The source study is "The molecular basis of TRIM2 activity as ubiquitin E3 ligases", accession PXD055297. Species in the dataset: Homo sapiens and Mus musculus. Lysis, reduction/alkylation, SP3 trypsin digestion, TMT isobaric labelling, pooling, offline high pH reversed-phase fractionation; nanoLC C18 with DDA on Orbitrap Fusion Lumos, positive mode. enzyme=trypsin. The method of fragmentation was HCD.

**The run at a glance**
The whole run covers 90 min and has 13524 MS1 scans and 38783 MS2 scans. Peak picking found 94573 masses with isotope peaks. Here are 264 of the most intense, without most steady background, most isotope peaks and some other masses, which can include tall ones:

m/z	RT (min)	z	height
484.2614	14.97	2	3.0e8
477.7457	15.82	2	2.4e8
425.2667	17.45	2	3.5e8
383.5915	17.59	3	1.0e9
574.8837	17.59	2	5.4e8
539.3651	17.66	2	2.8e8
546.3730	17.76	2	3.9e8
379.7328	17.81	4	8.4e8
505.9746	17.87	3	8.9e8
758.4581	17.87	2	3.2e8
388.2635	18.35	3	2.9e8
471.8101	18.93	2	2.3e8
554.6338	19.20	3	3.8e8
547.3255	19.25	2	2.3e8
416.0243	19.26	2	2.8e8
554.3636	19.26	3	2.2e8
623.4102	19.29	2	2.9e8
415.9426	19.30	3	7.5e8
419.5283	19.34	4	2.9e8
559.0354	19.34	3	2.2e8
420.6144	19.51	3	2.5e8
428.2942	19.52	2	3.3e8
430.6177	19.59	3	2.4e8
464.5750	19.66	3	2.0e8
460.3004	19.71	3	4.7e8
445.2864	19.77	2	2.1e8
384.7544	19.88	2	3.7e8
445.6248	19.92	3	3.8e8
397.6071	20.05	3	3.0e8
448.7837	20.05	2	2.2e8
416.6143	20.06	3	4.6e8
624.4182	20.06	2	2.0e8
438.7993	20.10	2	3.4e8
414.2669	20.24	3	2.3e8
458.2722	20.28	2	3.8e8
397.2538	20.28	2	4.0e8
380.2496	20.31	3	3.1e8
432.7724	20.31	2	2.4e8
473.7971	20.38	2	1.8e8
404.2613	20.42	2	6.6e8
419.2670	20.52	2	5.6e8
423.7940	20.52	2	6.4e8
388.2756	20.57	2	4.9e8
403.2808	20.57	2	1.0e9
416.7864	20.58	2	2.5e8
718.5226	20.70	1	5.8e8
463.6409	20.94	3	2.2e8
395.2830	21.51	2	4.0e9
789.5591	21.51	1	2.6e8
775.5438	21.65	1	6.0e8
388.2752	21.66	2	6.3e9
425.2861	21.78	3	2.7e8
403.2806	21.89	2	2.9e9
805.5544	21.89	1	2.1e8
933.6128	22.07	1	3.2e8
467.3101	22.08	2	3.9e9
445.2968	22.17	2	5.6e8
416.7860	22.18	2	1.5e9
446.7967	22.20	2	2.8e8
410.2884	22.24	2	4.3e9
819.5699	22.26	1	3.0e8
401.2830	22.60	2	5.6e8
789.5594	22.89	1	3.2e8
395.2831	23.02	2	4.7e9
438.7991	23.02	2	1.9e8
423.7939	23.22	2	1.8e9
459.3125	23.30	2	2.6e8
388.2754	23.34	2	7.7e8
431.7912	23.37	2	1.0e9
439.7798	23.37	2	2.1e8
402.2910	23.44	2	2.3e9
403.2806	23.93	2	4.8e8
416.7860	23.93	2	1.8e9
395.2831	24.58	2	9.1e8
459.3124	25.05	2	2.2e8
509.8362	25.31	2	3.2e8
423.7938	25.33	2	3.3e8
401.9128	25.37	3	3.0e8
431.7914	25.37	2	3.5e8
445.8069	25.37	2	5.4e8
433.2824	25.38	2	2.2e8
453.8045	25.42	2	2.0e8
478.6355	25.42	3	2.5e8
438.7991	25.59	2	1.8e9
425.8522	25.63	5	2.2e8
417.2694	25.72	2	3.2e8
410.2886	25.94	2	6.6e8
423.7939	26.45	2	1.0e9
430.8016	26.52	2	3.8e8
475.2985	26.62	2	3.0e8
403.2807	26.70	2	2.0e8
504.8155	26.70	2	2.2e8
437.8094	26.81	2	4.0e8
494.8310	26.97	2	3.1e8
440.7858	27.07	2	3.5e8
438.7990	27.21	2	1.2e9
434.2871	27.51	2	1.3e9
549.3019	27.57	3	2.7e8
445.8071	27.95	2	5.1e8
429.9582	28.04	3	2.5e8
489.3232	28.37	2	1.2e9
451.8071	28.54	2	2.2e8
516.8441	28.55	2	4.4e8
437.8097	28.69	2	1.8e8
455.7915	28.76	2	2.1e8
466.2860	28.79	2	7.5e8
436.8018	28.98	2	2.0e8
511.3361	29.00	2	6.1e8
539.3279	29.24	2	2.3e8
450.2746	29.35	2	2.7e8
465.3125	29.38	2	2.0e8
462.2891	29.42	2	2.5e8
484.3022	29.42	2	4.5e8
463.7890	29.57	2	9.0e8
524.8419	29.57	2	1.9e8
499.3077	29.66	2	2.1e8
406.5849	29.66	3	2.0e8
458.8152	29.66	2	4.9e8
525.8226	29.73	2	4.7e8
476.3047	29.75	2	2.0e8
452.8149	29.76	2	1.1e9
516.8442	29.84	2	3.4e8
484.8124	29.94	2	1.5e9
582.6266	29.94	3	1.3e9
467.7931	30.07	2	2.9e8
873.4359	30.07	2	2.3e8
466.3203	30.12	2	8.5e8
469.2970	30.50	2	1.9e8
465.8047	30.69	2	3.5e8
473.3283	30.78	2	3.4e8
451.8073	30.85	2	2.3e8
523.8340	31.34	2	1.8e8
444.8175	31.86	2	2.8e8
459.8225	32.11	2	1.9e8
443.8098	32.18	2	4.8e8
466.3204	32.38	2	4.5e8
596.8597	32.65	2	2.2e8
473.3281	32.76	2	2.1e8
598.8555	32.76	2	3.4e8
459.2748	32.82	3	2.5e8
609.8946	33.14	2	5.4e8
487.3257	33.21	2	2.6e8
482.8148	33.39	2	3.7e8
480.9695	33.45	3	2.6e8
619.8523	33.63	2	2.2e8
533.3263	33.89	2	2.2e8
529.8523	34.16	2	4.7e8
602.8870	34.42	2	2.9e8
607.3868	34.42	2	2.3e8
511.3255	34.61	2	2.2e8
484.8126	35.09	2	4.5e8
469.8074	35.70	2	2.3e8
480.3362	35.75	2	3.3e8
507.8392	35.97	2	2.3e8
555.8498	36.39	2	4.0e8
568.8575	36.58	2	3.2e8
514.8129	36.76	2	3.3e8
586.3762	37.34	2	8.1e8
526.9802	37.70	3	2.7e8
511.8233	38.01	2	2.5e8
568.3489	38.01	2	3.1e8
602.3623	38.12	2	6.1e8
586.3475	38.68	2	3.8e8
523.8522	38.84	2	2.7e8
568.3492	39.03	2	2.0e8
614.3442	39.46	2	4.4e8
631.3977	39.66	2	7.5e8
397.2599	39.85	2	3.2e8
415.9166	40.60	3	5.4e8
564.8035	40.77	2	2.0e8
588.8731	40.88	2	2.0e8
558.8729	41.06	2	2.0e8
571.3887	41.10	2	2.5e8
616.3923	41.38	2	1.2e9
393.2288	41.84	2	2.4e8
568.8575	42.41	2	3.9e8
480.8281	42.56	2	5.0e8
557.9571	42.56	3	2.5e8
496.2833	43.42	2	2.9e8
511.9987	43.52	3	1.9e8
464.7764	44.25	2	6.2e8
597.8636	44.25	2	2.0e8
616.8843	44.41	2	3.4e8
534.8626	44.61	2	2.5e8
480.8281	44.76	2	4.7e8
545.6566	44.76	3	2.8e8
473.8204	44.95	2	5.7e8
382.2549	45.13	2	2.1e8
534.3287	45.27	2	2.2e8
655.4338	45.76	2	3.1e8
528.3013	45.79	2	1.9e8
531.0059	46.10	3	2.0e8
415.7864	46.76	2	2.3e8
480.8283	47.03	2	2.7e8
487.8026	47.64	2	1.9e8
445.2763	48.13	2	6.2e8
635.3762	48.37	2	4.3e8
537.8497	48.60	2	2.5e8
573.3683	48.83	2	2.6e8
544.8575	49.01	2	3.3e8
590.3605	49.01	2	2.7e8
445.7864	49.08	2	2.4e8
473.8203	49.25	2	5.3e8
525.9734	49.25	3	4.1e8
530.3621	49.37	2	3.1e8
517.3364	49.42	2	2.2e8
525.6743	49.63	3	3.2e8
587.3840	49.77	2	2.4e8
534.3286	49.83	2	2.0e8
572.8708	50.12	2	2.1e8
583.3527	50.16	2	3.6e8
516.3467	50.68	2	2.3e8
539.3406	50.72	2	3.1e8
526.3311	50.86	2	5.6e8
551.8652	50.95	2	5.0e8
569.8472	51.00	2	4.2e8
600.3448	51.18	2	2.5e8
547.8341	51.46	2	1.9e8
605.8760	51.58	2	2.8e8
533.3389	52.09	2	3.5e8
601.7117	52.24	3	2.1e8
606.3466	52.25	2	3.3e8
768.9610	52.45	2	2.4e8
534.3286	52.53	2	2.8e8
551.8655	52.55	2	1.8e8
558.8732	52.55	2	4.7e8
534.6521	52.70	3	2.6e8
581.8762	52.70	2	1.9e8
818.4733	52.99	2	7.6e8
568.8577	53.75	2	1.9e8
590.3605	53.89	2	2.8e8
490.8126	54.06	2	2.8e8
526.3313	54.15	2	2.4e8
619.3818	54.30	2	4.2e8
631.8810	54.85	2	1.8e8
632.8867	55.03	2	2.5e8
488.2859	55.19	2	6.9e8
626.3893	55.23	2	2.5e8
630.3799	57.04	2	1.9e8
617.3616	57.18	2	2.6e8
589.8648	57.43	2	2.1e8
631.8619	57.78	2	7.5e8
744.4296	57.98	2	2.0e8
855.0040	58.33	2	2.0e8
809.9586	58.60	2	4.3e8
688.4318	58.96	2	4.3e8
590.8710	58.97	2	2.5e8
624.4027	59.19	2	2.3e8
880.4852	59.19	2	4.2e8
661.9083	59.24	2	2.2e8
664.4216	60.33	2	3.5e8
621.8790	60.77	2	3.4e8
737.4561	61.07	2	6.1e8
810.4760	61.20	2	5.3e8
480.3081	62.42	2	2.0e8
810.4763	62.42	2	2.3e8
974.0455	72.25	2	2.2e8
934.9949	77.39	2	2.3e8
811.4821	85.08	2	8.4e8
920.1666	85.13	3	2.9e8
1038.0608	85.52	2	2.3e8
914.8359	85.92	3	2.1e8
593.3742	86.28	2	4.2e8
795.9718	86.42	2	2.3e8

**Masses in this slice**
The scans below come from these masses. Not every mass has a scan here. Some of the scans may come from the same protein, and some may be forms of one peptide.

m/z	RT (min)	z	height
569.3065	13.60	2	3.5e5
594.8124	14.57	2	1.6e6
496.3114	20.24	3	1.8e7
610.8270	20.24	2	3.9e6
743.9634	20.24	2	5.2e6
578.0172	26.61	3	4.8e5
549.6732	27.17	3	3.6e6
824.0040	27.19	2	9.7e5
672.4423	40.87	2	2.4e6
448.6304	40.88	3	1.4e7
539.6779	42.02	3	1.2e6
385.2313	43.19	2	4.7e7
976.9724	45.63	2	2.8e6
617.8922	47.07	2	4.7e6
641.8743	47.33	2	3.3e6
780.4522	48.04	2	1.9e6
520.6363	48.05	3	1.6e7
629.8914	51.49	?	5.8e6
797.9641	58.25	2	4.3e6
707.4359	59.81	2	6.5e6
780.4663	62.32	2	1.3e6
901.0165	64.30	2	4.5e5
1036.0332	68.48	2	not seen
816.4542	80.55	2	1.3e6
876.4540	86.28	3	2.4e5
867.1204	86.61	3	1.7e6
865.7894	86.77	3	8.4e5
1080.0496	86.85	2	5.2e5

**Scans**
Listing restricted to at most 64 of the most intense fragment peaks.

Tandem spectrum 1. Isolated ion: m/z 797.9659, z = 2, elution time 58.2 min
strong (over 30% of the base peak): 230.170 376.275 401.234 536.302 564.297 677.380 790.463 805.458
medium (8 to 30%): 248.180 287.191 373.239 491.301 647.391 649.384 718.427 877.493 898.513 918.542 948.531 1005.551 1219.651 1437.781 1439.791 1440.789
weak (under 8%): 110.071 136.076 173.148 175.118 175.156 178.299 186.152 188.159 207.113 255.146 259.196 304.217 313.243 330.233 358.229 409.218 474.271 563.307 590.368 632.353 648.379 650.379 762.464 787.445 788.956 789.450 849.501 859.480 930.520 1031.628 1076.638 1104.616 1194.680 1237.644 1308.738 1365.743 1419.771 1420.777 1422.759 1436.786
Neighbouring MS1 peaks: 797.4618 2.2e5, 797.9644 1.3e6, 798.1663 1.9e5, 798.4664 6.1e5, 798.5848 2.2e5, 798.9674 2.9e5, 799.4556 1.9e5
Identified fragments:
m/z 376.275: y1+ +K(+229.16)
m/z 491.301: y2+ +D
m/z 590.368: y3+ +V
m/z 647.391: y4+ +G
m/z 718.427: y5+ +A
m/z 805.458: y6+ +S
m/z 918.542: y7+ +L
m/z 1031.628: y8+ +I
m/z 1194.680: y9+ +Y
m/z 1308.738: y10+ +N
m/z 287.191: b1+ +(+229.16)-G
m/z 401.234: b2+ +N
m/z 564.297: b3+ +Y
m/z 677.380: b4+ +I
m/z 790.463: b5+ +L
m/z 877.493: b6+ +S
m/z 948.531: b7+ +A
m/z 1005.551: b8+ +G
m/z 1104.616: b9+ +V
m/z 1219.651: b10+ +D
m/z 474.271: y2-NH3+
m/z 787.445: y6-H2O+
m/z 859.480: b6-H2O+
m/z 930.520: b7-H2O+
m/z 259.196: a1+
m/z 373.239: a2+
m/z 536.302: a3+
m/z 649.384: a4+
m/z 762.464: a5+
m/z 849.501: a6+
m/z 788.956: precursor-H2O++
m/z 789.450: precursor-NH3++
m/z 136.076: imm Y
m/z 230.170: tag ion
Interpretation: (+229.16)-GNYILSAGVDK(+229.16) (confident)

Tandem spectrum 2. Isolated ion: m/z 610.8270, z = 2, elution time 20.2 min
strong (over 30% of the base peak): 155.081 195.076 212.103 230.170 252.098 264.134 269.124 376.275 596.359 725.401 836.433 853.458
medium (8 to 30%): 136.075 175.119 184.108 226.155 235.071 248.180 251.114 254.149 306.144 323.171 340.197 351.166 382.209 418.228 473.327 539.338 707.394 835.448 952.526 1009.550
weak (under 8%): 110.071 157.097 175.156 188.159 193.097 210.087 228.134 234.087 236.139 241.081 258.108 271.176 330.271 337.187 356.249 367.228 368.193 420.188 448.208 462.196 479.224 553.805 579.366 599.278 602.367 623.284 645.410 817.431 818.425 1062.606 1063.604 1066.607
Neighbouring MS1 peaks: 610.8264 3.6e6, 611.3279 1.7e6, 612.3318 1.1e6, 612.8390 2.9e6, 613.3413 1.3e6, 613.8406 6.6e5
Identified fragments:
m/z 376.275: y1+ +K(+229.16)
m/z 539.338: y2+ +Y
m/z 596.359: y3+ +G
m/z 725.401: y4+ +E
m/z 853.458: y5+ +Q
m/z 952.526: y6+ +V
m/z 1009.550: y7+ +G
m/z 553.805: y8++ +P
m/z 212.103: b2+ +NP
m/z 269.124: b3+ +G
m/z 368.193: b4+ +V
m/z 707.394: y4-H2O+
m/z 835.448: y5-H2O+
m/z 836.433: y5-NH3+
m/z 418.228: y5-H2O++
m/z 195.076: b2-NH3+
m/z 251.114: b3-H2O+
m/z 252.098: b3-NH3+
m/z 351.166: b4-NH3+
m/z 479.224: b5-NH3+
m/z 184.108: a2+
m/z 340.197: a4+
m/z 155.081: PG internal
m/z 157.097: GV internal
m/z 228.134: VQ internal
m/z 254.149: PGV internal
m/z 258.108: QE internal
m/z 382.209: PGVQ internal
m/z 136.075: imm Y
m/z 230.170: tag ion
Interpretation: NPGVQEGYK(+229.16) (confident)

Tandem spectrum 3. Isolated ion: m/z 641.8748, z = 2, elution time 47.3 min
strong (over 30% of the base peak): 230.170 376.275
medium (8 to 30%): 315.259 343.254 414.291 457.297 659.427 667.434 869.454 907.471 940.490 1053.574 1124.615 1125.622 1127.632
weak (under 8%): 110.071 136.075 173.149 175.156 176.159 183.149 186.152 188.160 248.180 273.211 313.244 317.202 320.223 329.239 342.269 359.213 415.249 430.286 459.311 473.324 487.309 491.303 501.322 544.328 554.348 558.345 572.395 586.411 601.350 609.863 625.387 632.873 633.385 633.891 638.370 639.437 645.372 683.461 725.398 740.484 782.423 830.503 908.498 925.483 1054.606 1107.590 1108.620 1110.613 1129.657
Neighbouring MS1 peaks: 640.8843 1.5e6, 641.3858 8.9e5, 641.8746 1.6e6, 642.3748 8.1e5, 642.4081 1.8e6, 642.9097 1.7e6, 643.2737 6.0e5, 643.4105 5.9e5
Identified fragments:
m/z 376.275: y1+ +K(+229.16)
m/z 491.303: y2+ +D
m/z 638.370: y3+ +F
m/z 725.398: y4+ +S
m/z 782.423: y5+ +G
m/z 869.454: y6+ +S
m/z 940.490: y7+ +A
m/z 343.254: b1+ +(+229.16)-L
m/z 414.291: b2+ +A
m/z 501.322: b3+ +S
m/z 558.345: b4+ +G
m/z 645.372: b5+ +S
m/z 907.471: b7+ +FD
m/z 315.259: a1+
m/z 473.324: a3+
m/z 632.873: precursor-H2O++
m/z 230.170: tag ion
Interpretation: (+229.16)-LASGSFDK(+229.16) (confident)
Probably mixed in: (+229.16)-SLNGPPLK(+229.16), charge 2, m/z 642.41; its peaks: b2+ 430.286, b3+ 544.328, y3+ 586.411, b4+ 601.350, y4+ 683.461, y5+ 740.484

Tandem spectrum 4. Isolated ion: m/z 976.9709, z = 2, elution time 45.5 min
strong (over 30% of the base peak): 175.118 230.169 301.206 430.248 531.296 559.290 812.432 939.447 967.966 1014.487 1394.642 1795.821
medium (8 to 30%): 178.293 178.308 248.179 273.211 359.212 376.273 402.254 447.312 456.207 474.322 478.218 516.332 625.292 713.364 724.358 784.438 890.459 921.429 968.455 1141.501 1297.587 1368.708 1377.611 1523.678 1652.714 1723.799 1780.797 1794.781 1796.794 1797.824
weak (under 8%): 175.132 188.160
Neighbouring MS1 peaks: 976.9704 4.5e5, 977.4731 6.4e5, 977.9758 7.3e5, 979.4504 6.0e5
Identified fragments:
m/z 175.118: y1+ +R
m/z 478.218: y4+ +SSE
m/z 625.292: y5+ +F
m/z 724.358: y6+ +V
m/z 939.447: y8+ +QS
m/z 1141.501: y10+ +SD
m/z 1297.587: y12+ +GV
m/z 1394.642: y13+ +P
m/z 1523.678: y14+ +E
m/z 1652.714: y15+ +E
m/z 301.206: b1+ +(+229.16)-A
m/z 430.248: b2+ +E
m/z 559.290: b3+ +E
m/z 713.364: b5+ +PG
m/z 812.432: b6+ +V
m/z 1014.487: b8+ +SD
m/z 921.429: y8-H2O+
m/z 1377.611: y13-NH3+
m/z 273.211: a1+
m/z 402.254: a2+
m/z 531.296: a3+
m/z 784.438: a6+
m/z 967.966: precursor-H2O++
m/z 968.455: precursor-NH3++
m/z 456.207: PGVSD internal
m/z 230.169: tag ion
Interpretation: (+229.16)-AEEPGVSDQSVFSSER (confident)

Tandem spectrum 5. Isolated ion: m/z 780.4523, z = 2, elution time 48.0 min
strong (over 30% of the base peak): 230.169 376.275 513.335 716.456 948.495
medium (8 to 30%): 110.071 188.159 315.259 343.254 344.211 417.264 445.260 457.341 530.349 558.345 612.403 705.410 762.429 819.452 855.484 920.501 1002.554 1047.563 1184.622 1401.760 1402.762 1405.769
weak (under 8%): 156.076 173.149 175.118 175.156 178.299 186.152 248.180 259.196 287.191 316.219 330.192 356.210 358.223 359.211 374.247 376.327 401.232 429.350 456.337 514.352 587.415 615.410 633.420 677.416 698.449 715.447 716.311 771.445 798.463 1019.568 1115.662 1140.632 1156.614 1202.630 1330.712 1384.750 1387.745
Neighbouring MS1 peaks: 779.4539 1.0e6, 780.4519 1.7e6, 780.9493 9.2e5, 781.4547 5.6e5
Identified fragments:
m/z 376.275: y1+ +K(+229.16)
m/z 513.335: y2+ +H
m/z 612.403: y3+ +V
m/z 798.463: y5+ +GE
m/z 855.484: y6+ +G
m/z 1002.554: y7+ +F
m/z 287.191: b1+ +(+229.16)-G
m/z 344.211: b2+ +G
m/z 445.260: b3+ +T
m/z 558.345: b4+ +L
m/z 705.410: b5+ +F
m/z 762.429: b6+ +G
m/z 819.452: b7+ +G
m/z 948.495: b8+ +E
m/z 1047.563: b9+ +V
m/z 1184.622: b10+ +H
m/z 259.196: a1+
m/z 316.219: a2+
m/z 417.264: a3+
m/z 530.349: a4+
m/z 677.416: a5+
m/z 920.501: a8+
m/z 1019.568: a9+
m/z 771.445: precursor-H2O++
m/z 110.071: imm H
m/z 230.169: tag ion
Interpretation: (+229.16)-GGTLFGGEVHK(+229.16) (confident)

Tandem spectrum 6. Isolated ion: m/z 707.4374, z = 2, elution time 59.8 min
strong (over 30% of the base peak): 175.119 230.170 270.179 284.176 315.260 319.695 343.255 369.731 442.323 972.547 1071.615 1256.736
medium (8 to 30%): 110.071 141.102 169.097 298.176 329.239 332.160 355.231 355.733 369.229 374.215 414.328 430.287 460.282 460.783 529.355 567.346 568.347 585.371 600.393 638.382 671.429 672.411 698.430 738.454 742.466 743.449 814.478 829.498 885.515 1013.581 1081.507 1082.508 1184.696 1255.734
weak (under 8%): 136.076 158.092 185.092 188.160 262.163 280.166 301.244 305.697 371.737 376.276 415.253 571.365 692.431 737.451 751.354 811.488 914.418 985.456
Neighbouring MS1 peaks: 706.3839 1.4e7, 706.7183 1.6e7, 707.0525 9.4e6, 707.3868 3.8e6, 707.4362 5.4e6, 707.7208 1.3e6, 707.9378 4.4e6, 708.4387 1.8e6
Identified fragments:
m/z 175.119: y1+ +R
m/z 585.371: y5+
m/z 814.478: y8+ +AAS
m/z 885.515: y9+ +A
m/z 972.547: y10+ +S
m/z 1071.615: y11+ +V
m/z 343.255: b1+ +(+229.16)-L
m/z 442.323: b2+ +V
m/z 529.355: b3+ +S
m/z 600.393: b4+ +A
m/z 671.429: b5+ +A
m/z 742.466: b6+ +A
m/z 829.498: b7+ +S
m/z 1013.581: b9+ +PS
m/z 158.092: y1-NH3+
m/z 568.347: y5-NH3+
m/z 811.488: b7-H2O+
m/z 315.260: a1+
m/z 414.328: a2+
m/z 698.430: precursor-H2O++
m/z 280.166: PSL-H2O internal
m/z 298.176: PSL internal
m/z 230.170: tag ion
Interpretation: (+229.16)-LVSAAASPSLIR (confident)

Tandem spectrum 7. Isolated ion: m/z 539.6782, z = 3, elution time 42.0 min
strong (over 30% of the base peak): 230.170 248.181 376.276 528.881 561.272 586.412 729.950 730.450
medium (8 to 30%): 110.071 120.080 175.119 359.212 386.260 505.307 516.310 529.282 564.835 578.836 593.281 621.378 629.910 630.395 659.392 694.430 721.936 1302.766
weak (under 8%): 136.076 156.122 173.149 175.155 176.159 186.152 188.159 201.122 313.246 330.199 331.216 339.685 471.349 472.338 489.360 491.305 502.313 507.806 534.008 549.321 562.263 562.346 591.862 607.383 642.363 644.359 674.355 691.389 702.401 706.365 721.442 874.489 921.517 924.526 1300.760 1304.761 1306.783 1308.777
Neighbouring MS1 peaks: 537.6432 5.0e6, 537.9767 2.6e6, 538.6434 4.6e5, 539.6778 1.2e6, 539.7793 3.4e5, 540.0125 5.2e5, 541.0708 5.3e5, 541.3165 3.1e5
Identified fragments:
m/z 376.276: y1+ +K(+229.16)
m/z 489.360: y2+ +L
m/z 586.412: y3+ +P
m/z 472.338: y4++ +K(+229.16)
m/z 528.881: y5++ +I
m/z 629.910: y7++ +SD
m/z 359.212: b1+ +(+229.16)-E
m/z 561.272: b3+ +SD
m/z 674.355: b4+ +I
m/z 516.310: b5++ +K(+229.16)
m/z 564.835: b6++ +P
m/z 621.378: b7++ +L
m/z 471.349: y2-H2O+
m/z 331.216: a1+
m/z 534.008: precursor-NH3+++
m/z 230.170: tag ion
Interpretation: (+229.16)-ESDIK(+229.16)PLK(+229.16) (confident)

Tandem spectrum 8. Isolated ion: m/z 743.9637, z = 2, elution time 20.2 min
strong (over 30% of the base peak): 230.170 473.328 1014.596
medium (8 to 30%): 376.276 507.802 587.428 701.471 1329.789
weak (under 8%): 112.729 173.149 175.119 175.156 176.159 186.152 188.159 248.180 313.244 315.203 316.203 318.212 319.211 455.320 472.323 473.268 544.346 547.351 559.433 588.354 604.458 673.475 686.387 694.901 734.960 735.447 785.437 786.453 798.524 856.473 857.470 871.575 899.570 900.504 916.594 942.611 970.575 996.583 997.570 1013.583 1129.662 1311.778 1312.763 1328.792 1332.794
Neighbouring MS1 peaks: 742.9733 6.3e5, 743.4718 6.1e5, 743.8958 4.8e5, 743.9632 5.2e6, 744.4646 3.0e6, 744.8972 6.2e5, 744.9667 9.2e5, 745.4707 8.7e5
Identified fragments:
m/z 376.276: y1+ +K(+229.16)
m/z 473.328: y2+ +P
m/z 588.354: y3+ +D
m/z 786.453: y5+ +PT
m/z 900.504: y6+ +N
m/z 587.428: b1+ +(+229.16)-K(+229.16)
m/z 701.471: b2+ +N
m/z 798.524: b3+ +P
m/z 899.570: b4+ +T
m/z 1014.596: b5+ +D
m/z 507.802: b5++
m/z 455.320: y2-H2O+
m/z 996.583: b5-H2O+
m/z 997.570: b5-NH3+
m/z 559.433: a1+
m/z 673.475: a2+
m/z 871.575: a4+
m/z 734.960: precursor-H2O++
m/z 735.447: precursor-NH3++
m/z 230.170: tag ion
Interpretation: (+229.16)-K(+229.16)NPTDPK(+229.16) (confident)

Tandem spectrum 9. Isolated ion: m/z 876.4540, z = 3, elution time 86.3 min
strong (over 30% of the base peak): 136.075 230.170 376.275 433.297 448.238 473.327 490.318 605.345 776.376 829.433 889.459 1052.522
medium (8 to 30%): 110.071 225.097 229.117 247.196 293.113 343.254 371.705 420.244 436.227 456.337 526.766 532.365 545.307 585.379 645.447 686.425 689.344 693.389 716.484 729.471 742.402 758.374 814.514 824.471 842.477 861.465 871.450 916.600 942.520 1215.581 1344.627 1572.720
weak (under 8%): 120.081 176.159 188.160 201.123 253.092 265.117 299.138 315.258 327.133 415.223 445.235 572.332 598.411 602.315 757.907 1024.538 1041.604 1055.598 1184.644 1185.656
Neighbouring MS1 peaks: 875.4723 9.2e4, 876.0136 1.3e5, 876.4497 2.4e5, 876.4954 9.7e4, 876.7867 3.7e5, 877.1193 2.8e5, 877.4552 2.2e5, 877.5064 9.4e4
Identified fragments:
m/z 376.275: y1+ +K(+229.16)
m/z 490.318: y2+ +N
m/z 605.345: y3+ +D
m/z 742.402: y4+ +H
m/z 371.705: y4++
m/z 829.433: y5+ +S
m/z 415.223: y5++
m/z 942.520: y6+ +L
m/z 1055.598: y7+ +I
m/z 1184.644: y8+ +E
m/z 448.238: b1+ +(+229.16)-W(+31.99)
m/z 602.315: b3+ +PG
m/z 689.344: b4+ +S
m/z 776.376: b5+ +S
m/z 889.459: b6+ +L
m/z 1052.522: b7+ +Y
m/z 1215.581: b8+ +Y
m/z 1344.627: b9+ +E
m/z 871.450: b6-H2O+
m/z 420.244: a1+
m/z 861.465: a6+
m/z 201.123: SL internal
m/z 225.097: SH internal
m/z 229.117: EV internal
m/z 253.092: HD internal
m/z 265.117: YE-CO internal
m/z 293.113: YE internal
m/z 299.138: YY-CO internal
m/z 327.133: YY internal
m/z 110.071: imm H
m/z 136.075: imm Y
m/z 230.170: tag ion
m/z 1185.656: y8+ isotope
Interpretation: (+229.16)-W(+31.99)PGSSLYYEVEILSHDNK(+229.16) (fairly confident)

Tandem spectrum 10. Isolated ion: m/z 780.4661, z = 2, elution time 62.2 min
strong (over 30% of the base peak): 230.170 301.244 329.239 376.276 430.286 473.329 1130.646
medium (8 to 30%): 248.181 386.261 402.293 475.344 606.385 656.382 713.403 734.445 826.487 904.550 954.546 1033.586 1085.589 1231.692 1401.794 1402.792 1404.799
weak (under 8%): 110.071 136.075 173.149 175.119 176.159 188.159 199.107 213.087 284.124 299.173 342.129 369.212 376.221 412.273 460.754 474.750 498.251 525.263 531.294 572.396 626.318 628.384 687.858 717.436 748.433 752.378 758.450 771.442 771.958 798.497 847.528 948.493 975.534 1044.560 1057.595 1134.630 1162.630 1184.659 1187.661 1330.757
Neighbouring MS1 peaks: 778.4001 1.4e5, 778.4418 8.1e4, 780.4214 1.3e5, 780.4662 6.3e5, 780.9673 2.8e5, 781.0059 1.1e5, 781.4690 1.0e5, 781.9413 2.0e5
Identified fragments:
m/z 376.276: y1+ +K(+229.16)
m/z 475.344: y2+ +V
m/z 606.385: y3+ +M
m/z 734.445: y4+ +Q
m/z 847.528: y5+ +L
m/z 904.550: y6+ +G
m/z 1033.586: y7+ +E
m/z 1130.646: y8+ +P
m/z 1231.692: y9+ +T
m/z 329.239: b1+ +(+229.16)-V
m/z 430.286: b2+ +T
m/z 656.382: b4+ +PE
m/z 713.403: b5+ +G
m/z 826.487: b6+ +L
m/z 954.546: b7+ +Q
m/z 1085.589: b8+ +M
m/z 1184.659: b9+ +V
m/z 412.273: b2-H2O+
m/z 301.244: a1+
m/z 402.293: a2+
m/z 628.384: a4+
m/z 798.497: a6+
m/z 1057.595: a8+
m/z 771.958: precursor-NH3++
m/z 199.107: TP internal
m/z 284.124: PEG internal
m/z 299.173: GLQ internal
m/z 525.263: PEGLQ internal
m/z 230.170: tag ion
Interpretation: (+229.16)-VTPEGLQMVK(+229.16) (confident)

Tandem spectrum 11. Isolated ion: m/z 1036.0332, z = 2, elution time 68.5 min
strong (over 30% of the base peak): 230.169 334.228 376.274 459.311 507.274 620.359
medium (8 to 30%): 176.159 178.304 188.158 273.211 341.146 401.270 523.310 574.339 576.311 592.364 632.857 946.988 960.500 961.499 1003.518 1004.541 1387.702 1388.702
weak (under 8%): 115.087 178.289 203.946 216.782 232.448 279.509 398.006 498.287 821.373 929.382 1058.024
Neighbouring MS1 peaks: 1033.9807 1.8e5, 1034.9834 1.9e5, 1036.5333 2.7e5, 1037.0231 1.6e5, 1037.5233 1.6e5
Identified fragments:
m/z 376.274: y1+ +K(+229.16)
m/z 523.310: y2+ +M(+15.99)
m/z 507.274: b2+ +(+229.16)-SW(+3.99)
m/z 620.359: b3+ +L
m/z 960.500: b6+ +PQD
m/z 459.311: y2-CH4SO+
m/z 574.339: y3-CH4SO+
m/z 1387.702: y10-CH4SO+
m/z 592.364: a3+
m/z 341.146: PQD internal
m/z 230.169: tag ion
m/z 961.499: b6+ isotope
Interpretation: (+229.16)-SW(+3.99)LPQDC(+57.02)TLVDM(+15.99)K(+229.16) (tentative)

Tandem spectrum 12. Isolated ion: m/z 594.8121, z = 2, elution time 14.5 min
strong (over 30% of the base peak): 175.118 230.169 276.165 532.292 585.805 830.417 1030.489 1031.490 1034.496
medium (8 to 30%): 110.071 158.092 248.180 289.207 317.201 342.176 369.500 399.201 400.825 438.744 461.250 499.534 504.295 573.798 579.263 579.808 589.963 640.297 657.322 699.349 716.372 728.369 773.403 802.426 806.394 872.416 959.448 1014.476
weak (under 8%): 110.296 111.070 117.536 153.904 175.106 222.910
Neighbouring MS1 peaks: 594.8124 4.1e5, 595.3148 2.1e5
Identified fragments:
m/z 175.118: y1+ +R
m/z 657.322: y7+
m/z 728.369: y8+ +A
m/z 872.416: y10+ +GS
m/z 317.201: b1+ +(+229.16)-S
m/z 461.250: b3+ +GS
m/z 532.292: b4+ +A
m/z 716.372: b6+ +PS
m/z 773.403: b7+ +G
m/z 830.417: b8+ +G
m/z 158.092: y1-NH3+
m/z 342.176: y3-NH3+
m/z 399.201: y4-NH3+
m/z 640.297: y7-NH3+
m/z 289.207: a1+
m/z 504.295: a4+
m/z 802.426: a8+
m/z 585.805: precursor-H2O++
m/z 230.169: tag ion
Interpretation: (+229.16)-SGSAPSGGPSR (confident)

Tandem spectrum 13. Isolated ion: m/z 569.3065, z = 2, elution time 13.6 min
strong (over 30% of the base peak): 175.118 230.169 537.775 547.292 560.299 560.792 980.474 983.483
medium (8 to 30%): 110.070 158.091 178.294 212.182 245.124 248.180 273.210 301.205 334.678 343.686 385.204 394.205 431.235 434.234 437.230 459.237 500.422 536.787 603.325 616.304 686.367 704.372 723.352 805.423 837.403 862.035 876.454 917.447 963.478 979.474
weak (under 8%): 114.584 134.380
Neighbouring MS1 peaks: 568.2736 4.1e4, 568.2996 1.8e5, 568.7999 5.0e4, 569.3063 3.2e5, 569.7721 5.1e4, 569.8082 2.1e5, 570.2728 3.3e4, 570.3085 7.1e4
Identified fragments:
m/z 175.118: y1+ +R
m/z 434.234: y4+ +TAS
m/z 723.352: y7+ +STT
m/z 837.403: y8+ +N
m/z 301.205: b1+ +(+229.16)-A
m/z 603.325: b4+ +NST
m/z 704.372: b5+ +T
m/z 805.423: b6+ +T
m/z 876.454: b7+ +A
m/z 963.478: b8+ +S
m/z 158.091: y1-NH3+
m/z 245.124: y2-NH3+
m/z 686.367: b5-H2O+
m/z 273.210: a1+
m/z 560.299: precursor-H2O++
m/z 560.792: precursor-NH3++
m/z 230.169: tag ion
Interpretation: (+229.16)-ANSTTTASR (confident)

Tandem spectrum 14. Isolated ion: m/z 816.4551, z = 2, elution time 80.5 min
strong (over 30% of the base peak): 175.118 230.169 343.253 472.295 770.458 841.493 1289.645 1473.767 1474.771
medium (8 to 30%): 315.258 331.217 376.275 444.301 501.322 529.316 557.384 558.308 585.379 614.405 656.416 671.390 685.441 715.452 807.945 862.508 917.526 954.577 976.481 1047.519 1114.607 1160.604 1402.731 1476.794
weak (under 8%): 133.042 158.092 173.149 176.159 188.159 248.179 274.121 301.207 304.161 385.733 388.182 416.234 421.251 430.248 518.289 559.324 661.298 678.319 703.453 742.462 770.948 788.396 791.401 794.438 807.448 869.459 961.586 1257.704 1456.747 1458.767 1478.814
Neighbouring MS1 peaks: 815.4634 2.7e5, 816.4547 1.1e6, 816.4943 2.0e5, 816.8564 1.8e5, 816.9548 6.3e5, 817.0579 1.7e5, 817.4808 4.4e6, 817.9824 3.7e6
Identified fragments:
m/z 175.118: y1+ +R
m/z 304.161: y2+ +E
m/z 518.289: y4+ +LT
m/z 678.319: y5+ +C(+57.02)
m/z 791.401: y6+ +L
m/z 976.481: y8+ +NA
m/z 1047.519: y9+ +A
m/z 1160.604: y10+ +I
m/z 1289.645: y11+ +E
m/z 343.253: b1+ +(+229.16)-I
m/z 472.295: b2+ +E
m/z 585.379: b3+ +I
m/z 656.416: b4+ +A
m/z 770.458: b5+ +N
m/z 841.493: b6+ +A
m/z 954.577: b7+ +L
m/z 1114.607: b8+ +C(+57.02)
m/z 158.092: y1-NH3+
m/z 388.182: y3-NH3+
m/z 661.298: y5-NH3+
m/z 315.258: a1+
m/z 444.301: a2+
m/z 557.384: a3+
m/z 742.462: a5+
m/z 807.448: precursor-H2O++
m/z 274.121: LC(+57.02) internal
m/z 133.042: imm C(cam)
m/z 230.169: tag ion
Interpretation: (+229.16)-IEIANALC(+57.02)LTER (confident)

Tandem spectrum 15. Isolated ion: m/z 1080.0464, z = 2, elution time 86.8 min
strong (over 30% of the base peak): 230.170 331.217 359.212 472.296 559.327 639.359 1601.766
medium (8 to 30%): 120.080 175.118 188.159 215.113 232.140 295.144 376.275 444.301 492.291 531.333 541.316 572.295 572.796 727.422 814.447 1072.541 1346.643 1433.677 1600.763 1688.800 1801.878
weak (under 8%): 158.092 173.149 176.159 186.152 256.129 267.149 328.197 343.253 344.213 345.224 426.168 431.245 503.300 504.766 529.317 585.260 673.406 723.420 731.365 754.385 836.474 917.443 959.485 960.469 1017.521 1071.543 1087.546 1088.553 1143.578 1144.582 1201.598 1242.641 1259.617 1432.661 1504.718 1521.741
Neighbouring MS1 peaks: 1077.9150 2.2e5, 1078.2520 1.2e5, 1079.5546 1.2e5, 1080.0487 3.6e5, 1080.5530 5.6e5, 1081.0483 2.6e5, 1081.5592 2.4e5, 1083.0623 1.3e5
Identified fragments:
m/z 175.118: y1+ +R
m/z 232.140: y2+ +G
m/z 345.224: y3+ +I
m/z 492.291: y4+ +F
m/z 639.359: y5+ +F
m/z 754.385: y6+ +D
m/z 917.443: y7+ +Y
m/z 1087.546: y9+ +AV
m/z 1201.598: y10+ +N
m/z 1600.763: y15+
m/z 359.212: b1+ +(+229.16)-E
m/z 472.296: b2+ +L
m/z 559.327: b3+ +S
m/z 727.422: b5+ +PA
m/z 814.447: b6+ +S
m/z 1072.541: b9+ +SGN
m/z 1143.578: b10+ +A
m/z 1242.641: b11+ +V
m/z 158.092: y1-NH3+
m/z 215.113: y2-NH3+
m/z 328.197: y3-NH3+
m/z 541.316: b3-H2O+
m/z 331.217: a1+
m/z 444.301: a2+
m/z 531.333: a3+
m/z 1071.543: precursor-NH3++
m/z 256.129: SPA internal
m/z 267.149: FF-CO internal
m/z 295.144: FF internal
m/z 120.080: imm F
m/z 230.170: tag ion
m/z 1088.553: y9+ isotope
m/z 1144.582: b10+ isotope
Interpretation: (+229.16)-ELSPASSGNAVYDFFIGR (fairly confident)

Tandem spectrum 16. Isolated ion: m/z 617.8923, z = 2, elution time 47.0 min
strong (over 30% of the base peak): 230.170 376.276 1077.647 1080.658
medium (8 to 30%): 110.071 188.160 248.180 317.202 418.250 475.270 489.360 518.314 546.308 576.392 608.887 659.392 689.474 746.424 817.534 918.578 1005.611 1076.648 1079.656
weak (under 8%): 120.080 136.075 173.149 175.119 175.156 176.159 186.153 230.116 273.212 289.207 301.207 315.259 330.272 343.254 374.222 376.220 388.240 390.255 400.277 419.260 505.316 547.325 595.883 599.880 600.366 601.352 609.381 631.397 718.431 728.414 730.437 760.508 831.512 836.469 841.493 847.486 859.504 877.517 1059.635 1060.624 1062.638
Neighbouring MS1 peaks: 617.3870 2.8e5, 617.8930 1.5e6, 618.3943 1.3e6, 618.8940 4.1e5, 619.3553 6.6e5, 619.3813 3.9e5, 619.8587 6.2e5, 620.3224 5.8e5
Identified fragments:
m/z 376.276: y1+ +K(+229.16)
m/z 489.360: y2+ +L
m/z 576.392: y3+ +S
m/z 689.474: y4+ +I
m/z 817.534: y5+ +Q
m/z 918.578: y6+ +T
m/z 317.202: b1+ +(+229.16)-S
m/z 418.250: b2+ +T
m/z 546.308: b3+ +Q
m/z 659.392: b4+ +I
m/z 746.424: b5+ +S
m/z 859.504: b6+ +L
m/z 728.414: b5-H2O+
m/z 841.493: b6-H2O+
m/z 289.207: a1+
m/z 390.255: a2+
m/z 518.314: a3+
m/z 631.397: a4+
m/z 718.431: a5+
m/z 831.512: a6+
m/z 608.887: precursor-H2O++
m/z 609.381: precursor-NH3++
m/z 230.170: tag ion
Interpretation: (+229.16)-STQISLK(+229.16) (confident)

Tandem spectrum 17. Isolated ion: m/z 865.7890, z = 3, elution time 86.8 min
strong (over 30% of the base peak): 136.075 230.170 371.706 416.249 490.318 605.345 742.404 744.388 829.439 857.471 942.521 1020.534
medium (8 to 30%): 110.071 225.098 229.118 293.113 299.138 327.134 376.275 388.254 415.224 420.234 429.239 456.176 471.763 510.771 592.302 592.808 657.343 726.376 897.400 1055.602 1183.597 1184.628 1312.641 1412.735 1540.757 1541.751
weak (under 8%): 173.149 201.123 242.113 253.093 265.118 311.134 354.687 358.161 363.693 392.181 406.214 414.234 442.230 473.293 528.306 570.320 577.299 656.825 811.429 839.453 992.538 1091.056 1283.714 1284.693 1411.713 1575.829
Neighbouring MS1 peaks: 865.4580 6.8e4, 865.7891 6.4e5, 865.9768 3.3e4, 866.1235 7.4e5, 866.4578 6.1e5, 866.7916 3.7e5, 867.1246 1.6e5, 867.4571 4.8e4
Compared with scan 9, the neutral mass is about 31.99 Da lighter. The peaks in common include that scan's y2+, y3+, y4+, y4++, y5+, y5++, y6+ and y7+. Moved by the same mass: that scan's b1+ to 416.249, b3+ to 570.320, b5+ to 744.388, b6+ to 857.471, b7+ to 1020.534.
Identified fragments:
m/z 376.275: y1+ +K(+229.16)
m/z 490.318: y2+ +N
m/z 605.345: y3+ +D
m/z 742.404: y4+ +H
m/z 371.706: y4++
m/z 829.439: y5+ +S
m/z 415.224: y5++
m/z 942.521: y6+ +L
m/z 471.763: y6++
m/z 1055.602: y7+ +I
m/z 528.306: y7++
m/z 1283.714: y9+ +VE
m/z 1575.829: y11+ +YE
m/z 416.249: b1+ +(+229.16)-W
m/z 570.320: b3+ +PG
m/z 744.388: b5+ +SS
m/z 857.471: b6+ +L
m/z 1020.534: b7+ +Y
m/z 1183.597: b8+ +Y
m/z 1312.641: b9+ +E
m/z 1411.713: b10+ +V
m/z 1540.757: b11+ +E
m/z 473.293: y2-NH3+
m/z 811.429: y5-H2O+
m/z 406.214: y5-H2O++
m/z 726.376: b5-H2O+
m/z 839.453: b6-H2O+
m/z 388.254: a1+
m/z 992.538: a7+
m/z 201.123: SL internal
m/z 225.098: SH internal
m/z 229.118: EV internal
m/z 242.113: PGS internal
m/z 253.093: HD internal
m/z 265.118: YE-CO internal
m/z 293.113: YE internal
m/z 299.138: YY-CO internal
m/z 327.134: YY internal
m/z 358.161: EVE internal
m/z 392.181: YEV internal
m/z 442.230: PGSSL internal
m/z 456.176: YYE internal
m/z 110.071: imm H
m/z 136.075: imm Y
m/z 230.170: tag ion
m/z 1541.751: b11+ isotope
Interpretation: (+229.16)-WPGSSLYYEVEILSHDNK(+229.16) (confident)

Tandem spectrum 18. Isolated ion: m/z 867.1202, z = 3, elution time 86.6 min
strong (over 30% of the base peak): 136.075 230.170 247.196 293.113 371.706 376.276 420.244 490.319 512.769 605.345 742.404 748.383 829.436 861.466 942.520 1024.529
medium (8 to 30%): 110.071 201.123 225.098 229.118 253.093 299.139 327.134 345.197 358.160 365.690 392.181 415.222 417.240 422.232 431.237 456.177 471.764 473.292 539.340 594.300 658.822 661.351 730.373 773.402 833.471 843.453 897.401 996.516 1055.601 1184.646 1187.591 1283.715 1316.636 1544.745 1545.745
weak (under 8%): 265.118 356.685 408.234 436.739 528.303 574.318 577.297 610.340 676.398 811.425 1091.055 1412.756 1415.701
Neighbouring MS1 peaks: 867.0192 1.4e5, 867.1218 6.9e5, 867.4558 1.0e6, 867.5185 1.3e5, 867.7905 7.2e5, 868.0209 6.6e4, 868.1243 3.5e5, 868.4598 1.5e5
Compared with scan 17, the neutral mass is about 3.99 Da heavier. The peaks in common include scan 17's y4++, y5+, y5++, y6+, y6++, y7+, y7++ and y9+. Shifted by that mass: scan 17's b1+ to 420.244, b3+ to 574.318, b5+ to 748.383, b6+ to 861.466, b7+ to 1024.529.
Identified fragments:
m/z 376.276: y1+ +K(+229.16)
m/z 490.319: y2+ +N
m/z 605.345: y3+ +D
m/z 742.404: y4+ +H
m/z 371.706: y4++
m/z 829.436: y5+ +S
m/z 415.222: y5++
m/z 942.520: y6+ +L
m/z 471.764: y6++
m/z 1055.601: y7+ +I
m/z 528.303: y7++
m/z 1184.646: y8+ +E
m/z 1283.715: y9+ +V
m/z 1412.756: y10+ +E
m/z 420.244: b1+ +(+229.16)-W(+3.99)
m/z 574.318: b3+ +PG
m/z 661.351: b4+ +S
m/z 748.383: b5+ +S
m/z 861.466: b6+ +L
m/z 1024.529: b7+ +Y
m/z 1187.591: b8+ +Y
m/z 1316.636: b9+ +E
m/z 1415.701: b10+ +V
m/z 1544.745: b11+ +E
m/z 473.292: y2-NH3+
m/z 811.425: y5-H2O+
m/z 730.373: b5-H2O+
m/z 843.453: b6-H2O+
m/z 833.471: a6+
m/z 201.123: SL internal
m/z 225.098: SH internal
m/z 229.118: EV internal
m/z 253.093: HD internal
m/z 265.118: YE-CO internal
m/z 293.113: YE internal
m/z 299.139: YY-CO internal
m/z 327.134: YY internal
m/z 358.160: EVE internal
m/z 392.181: YEV internal
m/z 456.177: YYE internal
m/z 110.071: imm H
m/z 136.075: imm Y
m/z 230.170: tag ion
m/z 1545.745: b11+ isotope
Interpretation: (+229.16)-W(+3.99)PGSSLYYEVEILSHDNK(+229.16) (fairly confident)

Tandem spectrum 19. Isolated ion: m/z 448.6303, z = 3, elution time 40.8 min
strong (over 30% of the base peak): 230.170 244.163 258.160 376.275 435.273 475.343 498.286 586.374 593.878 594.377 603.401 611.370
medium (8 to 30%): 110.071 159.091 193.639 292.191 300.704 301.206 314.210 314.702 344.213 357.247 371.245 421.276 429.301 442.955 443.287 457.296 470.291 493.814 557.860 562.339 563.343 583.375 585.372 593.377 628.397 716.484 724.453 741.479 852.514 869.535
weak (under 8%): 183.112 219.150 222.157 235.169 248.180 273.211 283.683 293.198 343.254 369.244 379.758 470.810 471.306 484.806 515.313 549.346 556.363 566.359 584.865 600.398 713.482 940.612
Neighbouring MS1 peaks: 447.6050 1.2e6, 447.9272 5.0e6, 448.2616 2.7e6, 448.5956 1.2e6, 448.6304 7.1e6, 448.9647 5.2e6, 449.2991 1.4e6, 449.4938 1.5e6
Identified fragments:
m/z 376.275: y1+ +K(+229.16)
m/z 475.343: y2+ +V
m/z 603.401: y3+ +Q
m/z 716.484: y4+ +L
m/z 193.639: b1++ +(+229.16)-R
m/z 515.313: b2+ +E
m/z 258.160: b2++
m/z 628.397: b3+ +I
m/z 314.702: b3++
m/z 741.479: b4+ +L
m/z 371.245: b4++
m/z 869.535: b5+ +Q
m/z 435.273: b5++
m/z 484.806: b6++ +V
m/z 586.374: y3-NH3+
m/z 498.286: b2-NH3+
m/z 611.370: b3-NH3+
m/z 724.453: b4-NH3+
m/z 852.514: b5-NH3+
m/z 600.398: a3+
m/z 713.482: a4+
m/z 442.955: precursor-NH3+++
m/z 230.170: tag ion
m/z 443.287: precursor-NH3+++ isotope
Interpretation: (+229.16)-REILQVK(+229.16) (confident)

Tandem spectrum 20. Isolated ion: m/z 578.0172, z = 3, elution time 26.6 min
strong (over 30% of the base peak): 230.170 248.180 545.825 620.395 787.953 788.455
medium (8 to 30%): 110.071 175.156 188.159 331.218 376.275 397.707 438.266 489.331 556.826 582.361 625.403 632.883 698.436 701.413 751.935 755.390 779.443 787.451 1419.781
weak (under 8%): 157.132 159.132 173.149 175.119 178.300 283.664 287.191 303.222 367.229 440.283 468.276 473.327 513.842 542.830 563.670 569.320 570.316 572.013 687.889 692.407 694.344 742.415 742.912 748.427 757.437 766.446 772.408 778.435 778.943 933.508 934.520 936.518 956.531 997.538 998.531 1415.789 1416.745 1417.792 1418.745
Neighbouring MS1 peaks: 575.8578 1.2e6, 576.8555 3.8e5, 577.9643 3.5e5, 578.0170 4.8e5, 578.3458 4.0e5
Identified fragments:
m/z 376.275: y1+ +K(+229.16)
m/z 620.395: y3+ +PF
m/z 489.331: y4++ +K(+229.16)
m/z 582.361: y6++ +GE
m/z 632.883: y7++ +T
m/z 701.413: y8++ +H
m/z 331.218: b1+ +(+229.16)-T
m/z 468.276: b2+ +H
m/z 569.320: b3+ +T
m/z 755.390: b5+ +GE
m/z 556.826: b6++ +K(+229.16)
m/z 692.407: y8-H2O++
m/z 303.222: a1+
m/z 440.283: a2+
m/z 572.013: precursor-H2O+++
m/z 110.071: imm H
m/z 230.170: tag ion
Interpretation: (+229.16)-THTGEK(+229.16)PFK(+229.16) (confident)

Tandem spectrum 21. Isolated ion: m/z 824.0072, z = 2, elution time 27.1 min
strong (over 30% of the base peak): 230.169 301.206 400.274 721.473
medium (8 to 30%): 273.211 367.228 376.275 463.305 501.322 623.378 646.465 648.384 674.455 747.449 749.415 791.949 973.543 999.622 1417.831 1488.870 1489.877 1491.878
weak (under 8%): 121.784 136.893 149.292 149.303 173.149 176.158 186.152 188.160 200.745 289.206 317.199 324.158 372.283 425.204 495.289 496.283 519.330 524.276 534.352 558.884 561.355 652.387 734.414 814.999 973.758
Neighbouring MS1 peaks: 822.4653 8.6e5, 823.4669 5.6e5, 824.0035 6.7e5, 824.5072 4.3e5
Identified fragments:
m/z 376.275: y1+ +K(+229.16)
m/z 463.305: y2+ +S
m/z 534.352: y3+ +A
m/z 648.384: y4+ +N
m/z 973.543: y7+ +PLD
m/z 317.199: b1+ +(+229.16)-S
m/z 674.455: b2+ +K(+229.16)
m/z 999.622: b5+ +PLD
m/z 289.206: a1+
m/z 646.465: a2+
m/z 814.999: precursor-H2O++
m/z 230.169: tag ion
Interpretation: (+229.16)-SK(+229.16)PLDNASK(+229.16) (confident)

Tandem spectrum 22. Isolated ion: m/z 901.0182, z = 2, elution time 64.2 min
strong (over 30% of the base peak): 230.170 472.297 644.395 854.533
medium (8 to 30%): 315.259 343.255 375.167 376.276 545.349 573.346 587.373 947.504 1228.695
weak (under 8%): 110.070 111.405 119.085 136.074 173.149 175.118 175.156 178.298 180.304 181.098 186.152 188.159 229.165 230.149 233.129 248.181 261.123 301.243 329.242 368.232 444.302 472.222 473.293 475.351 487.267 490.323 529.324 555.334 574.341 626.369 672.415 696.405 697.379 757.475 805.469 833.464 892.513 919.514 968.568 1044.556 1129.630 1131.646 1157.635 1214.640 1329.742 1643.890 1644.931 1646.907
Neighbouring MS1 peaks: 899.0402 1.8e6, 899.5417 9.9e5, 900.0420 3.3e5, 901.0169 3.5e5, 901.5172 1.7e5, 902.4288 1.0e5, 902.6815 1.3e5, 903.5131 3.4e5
Identified fragments:
m/z 376.276: y1+ +K(+229.16)
m/z 490.323: y2+ +N
m/z 587.373: y3+ +P
m/z 644.395: y4+ +G
m/z 757.475: y5+ +L
m/z 854.533: y6+ +P
m/z 968.568: y7+ +N
m/z 1131.646: y8+ +Y
m/z 1228.695: y9+ +P
m/z 1329.742: y10+ +T
m/z 343.255: b1+ +(+229.16)-I
m/z 472.297: b2+ +E
m/z 573.346: b3+ +T
m/z 833.464: b5+ +PY
m/z 947.504: b6+ +N
m/z 1044.556: b7+ +P
m/z 1157.635: b8+ +L
m/z 473.293: y2-NH3+
m/z 555.334: b3-H2O+
m/z 315.259: a1+
m/z 444.302: a2+
m/z 545.349: a3+
m/z 805.469: a5+
m/z 919.514: a6+
m/z 892.513: precursor-NH3++
m/z 233.129: PY-CO internal
m/z 261.123: PY internal
m/z 375.167: PYN internal
m/z 472.222: PYNP internal
m/z 136.074: imm Y
m/z 230.170: tag ion
Interpretation: (+229.16)-IETPYNPLGPNK(+229.16) (confident)

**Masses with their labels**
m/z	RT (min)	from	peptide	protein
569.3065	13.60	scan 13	(+229.16)-ANSTTTASR	Brd3
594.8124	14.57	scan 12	(+229.16)-SGSAPSGGPSR	Brd3
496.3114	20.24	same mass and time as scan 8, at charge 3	(+229.16)-K(+229.16)NPTDPK(+229.16)	Lbr
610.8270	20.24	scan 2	NPGVQEGYK(+229.16)	Paics
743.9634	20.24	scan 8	(+229.16)-K(+229.16)NPTDPK(+229.16)	Lbr
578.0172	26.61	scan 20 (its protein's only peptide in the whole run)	(+229.16)-THTGEK(+229.16)PFK(+229.16)	Zfp11 (or a close relative) (rests on one peptide)
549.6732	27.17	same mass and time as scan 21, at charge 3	(+229.16)-SK(+229.16)PLDNASK(+229.16)	Stxbp3
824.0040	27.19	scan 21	(+229.16)-SK(+229.16)PLDNASK(+229.16)	Stxbp3
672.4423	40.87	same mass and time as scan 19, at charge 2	(+229.16)-REILQVK(+229.16)	Lbr
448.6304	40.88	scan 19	(+229.16)-REILQVK(+229.16)	Lbr
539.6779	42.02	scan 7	(+229.16)-ESDIK(+229.16)PLK(+229.16)	Lbr
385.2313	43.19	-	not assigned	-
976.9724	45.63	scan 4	(+229.16)-AEEPGVSDQSVFSSER	Tmpo
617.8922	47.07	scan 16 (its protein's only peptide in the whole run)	(+229.16)-STQISLK(+229.16)	THAP10 (rests on one peptide)
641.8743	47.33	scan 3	(+229.16)-LASGSFDK(+229.16)	Tbl1x (or a close relative)
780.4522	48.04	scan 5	(+229.16)-GGTLFGGEVHK(+229.16)	Tmpo
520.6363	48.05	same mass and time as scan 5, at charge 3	(+229.16)-GGTLFGGEVHK(+229.16)	Tmpo
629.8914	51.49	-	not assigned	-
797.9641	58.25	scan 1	(+229.16)-GNYILSAGVDK(+229.16)	Tbl1x
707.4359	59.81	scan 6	(+229.16)-LVSAAASPSLIR	Tmpo
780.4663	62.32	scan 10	(+229.16)-VTPEGLQMVK(+229.16)	Paics
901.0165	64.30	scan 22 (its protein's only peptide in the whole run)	(+229.16)-IETPYNPLGPNK(+229.16)	Brip1os (rests on one peptide)
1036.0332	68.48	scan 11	(+229.16)-SW(+3.99)LPQDC(+57.02)TLVDM(+15.99)K(+229.16) (only a guess)	Paics, if the peptide is right
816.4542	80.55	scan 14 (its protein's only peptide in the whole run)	(+229.16)-IEIANALC(+57.02)LTER	Hoxc6 (or a close relative) (rests on one peptide)
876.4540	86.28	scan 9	(+229.16)-W(+31.99)PGSSLYYEVEILSHDNK(+229.16)	Lbr
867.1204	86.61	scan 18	(+229.16)-W(+3.99)PGSSLYYEVEILSHDNK(+229.16)	Lbr
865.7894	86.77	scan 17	(+229.16)-WPGSSLYYEVEILSHDNK(+229.16)	Lbr
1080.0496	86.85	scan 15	(+229.16)-ELSPASSGNAVYDFFIGR	Lbr

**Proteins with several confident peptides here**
- Scans 1 and 3: 2 peptides of F-box-like/WD repeat-containing protein TBL1X (Tbl1x, Q9QXE7). These scans cover residues 291-301 and 470-477 of its 527 residues. 1 of the peptides could also come from a close relative.
- Scans 2 and 10: 2 peptides of Bifunctional phosphoribosylaminoimidazole carboxylase/phosphoribosylaminoimidazole succinocarboxamide synthetase (Paics, Q9DCL9). These scans cover residues 112-120 and 237-246 of its 425 residues. Scan 11 may belong here too.
- Scans 4, 5 and 6: 3 peptides of Lamina-associated polypeptide 2, isoforms alpha/zeta (Tmpo, Q61033). These scans cover residues 302-313, 340-355 and 674-684 of its 693 residues.
- Scans 7, 8, 9, 15, 17, 18 and 19: 5 peptides of Delta(14)-sterol reductase LBR (Lbr, Q3U9G9). These scans cover residues 16-33, 51-58, 120-126, 366-383 and 524-530 of its 626 residues.
- Scans 12 and 13: 2 peptides of Bromodomain-containing protein 3 (Brd3, Q8K2F0). These scans cover residues 541-549 and 691-701 of its 726 residues.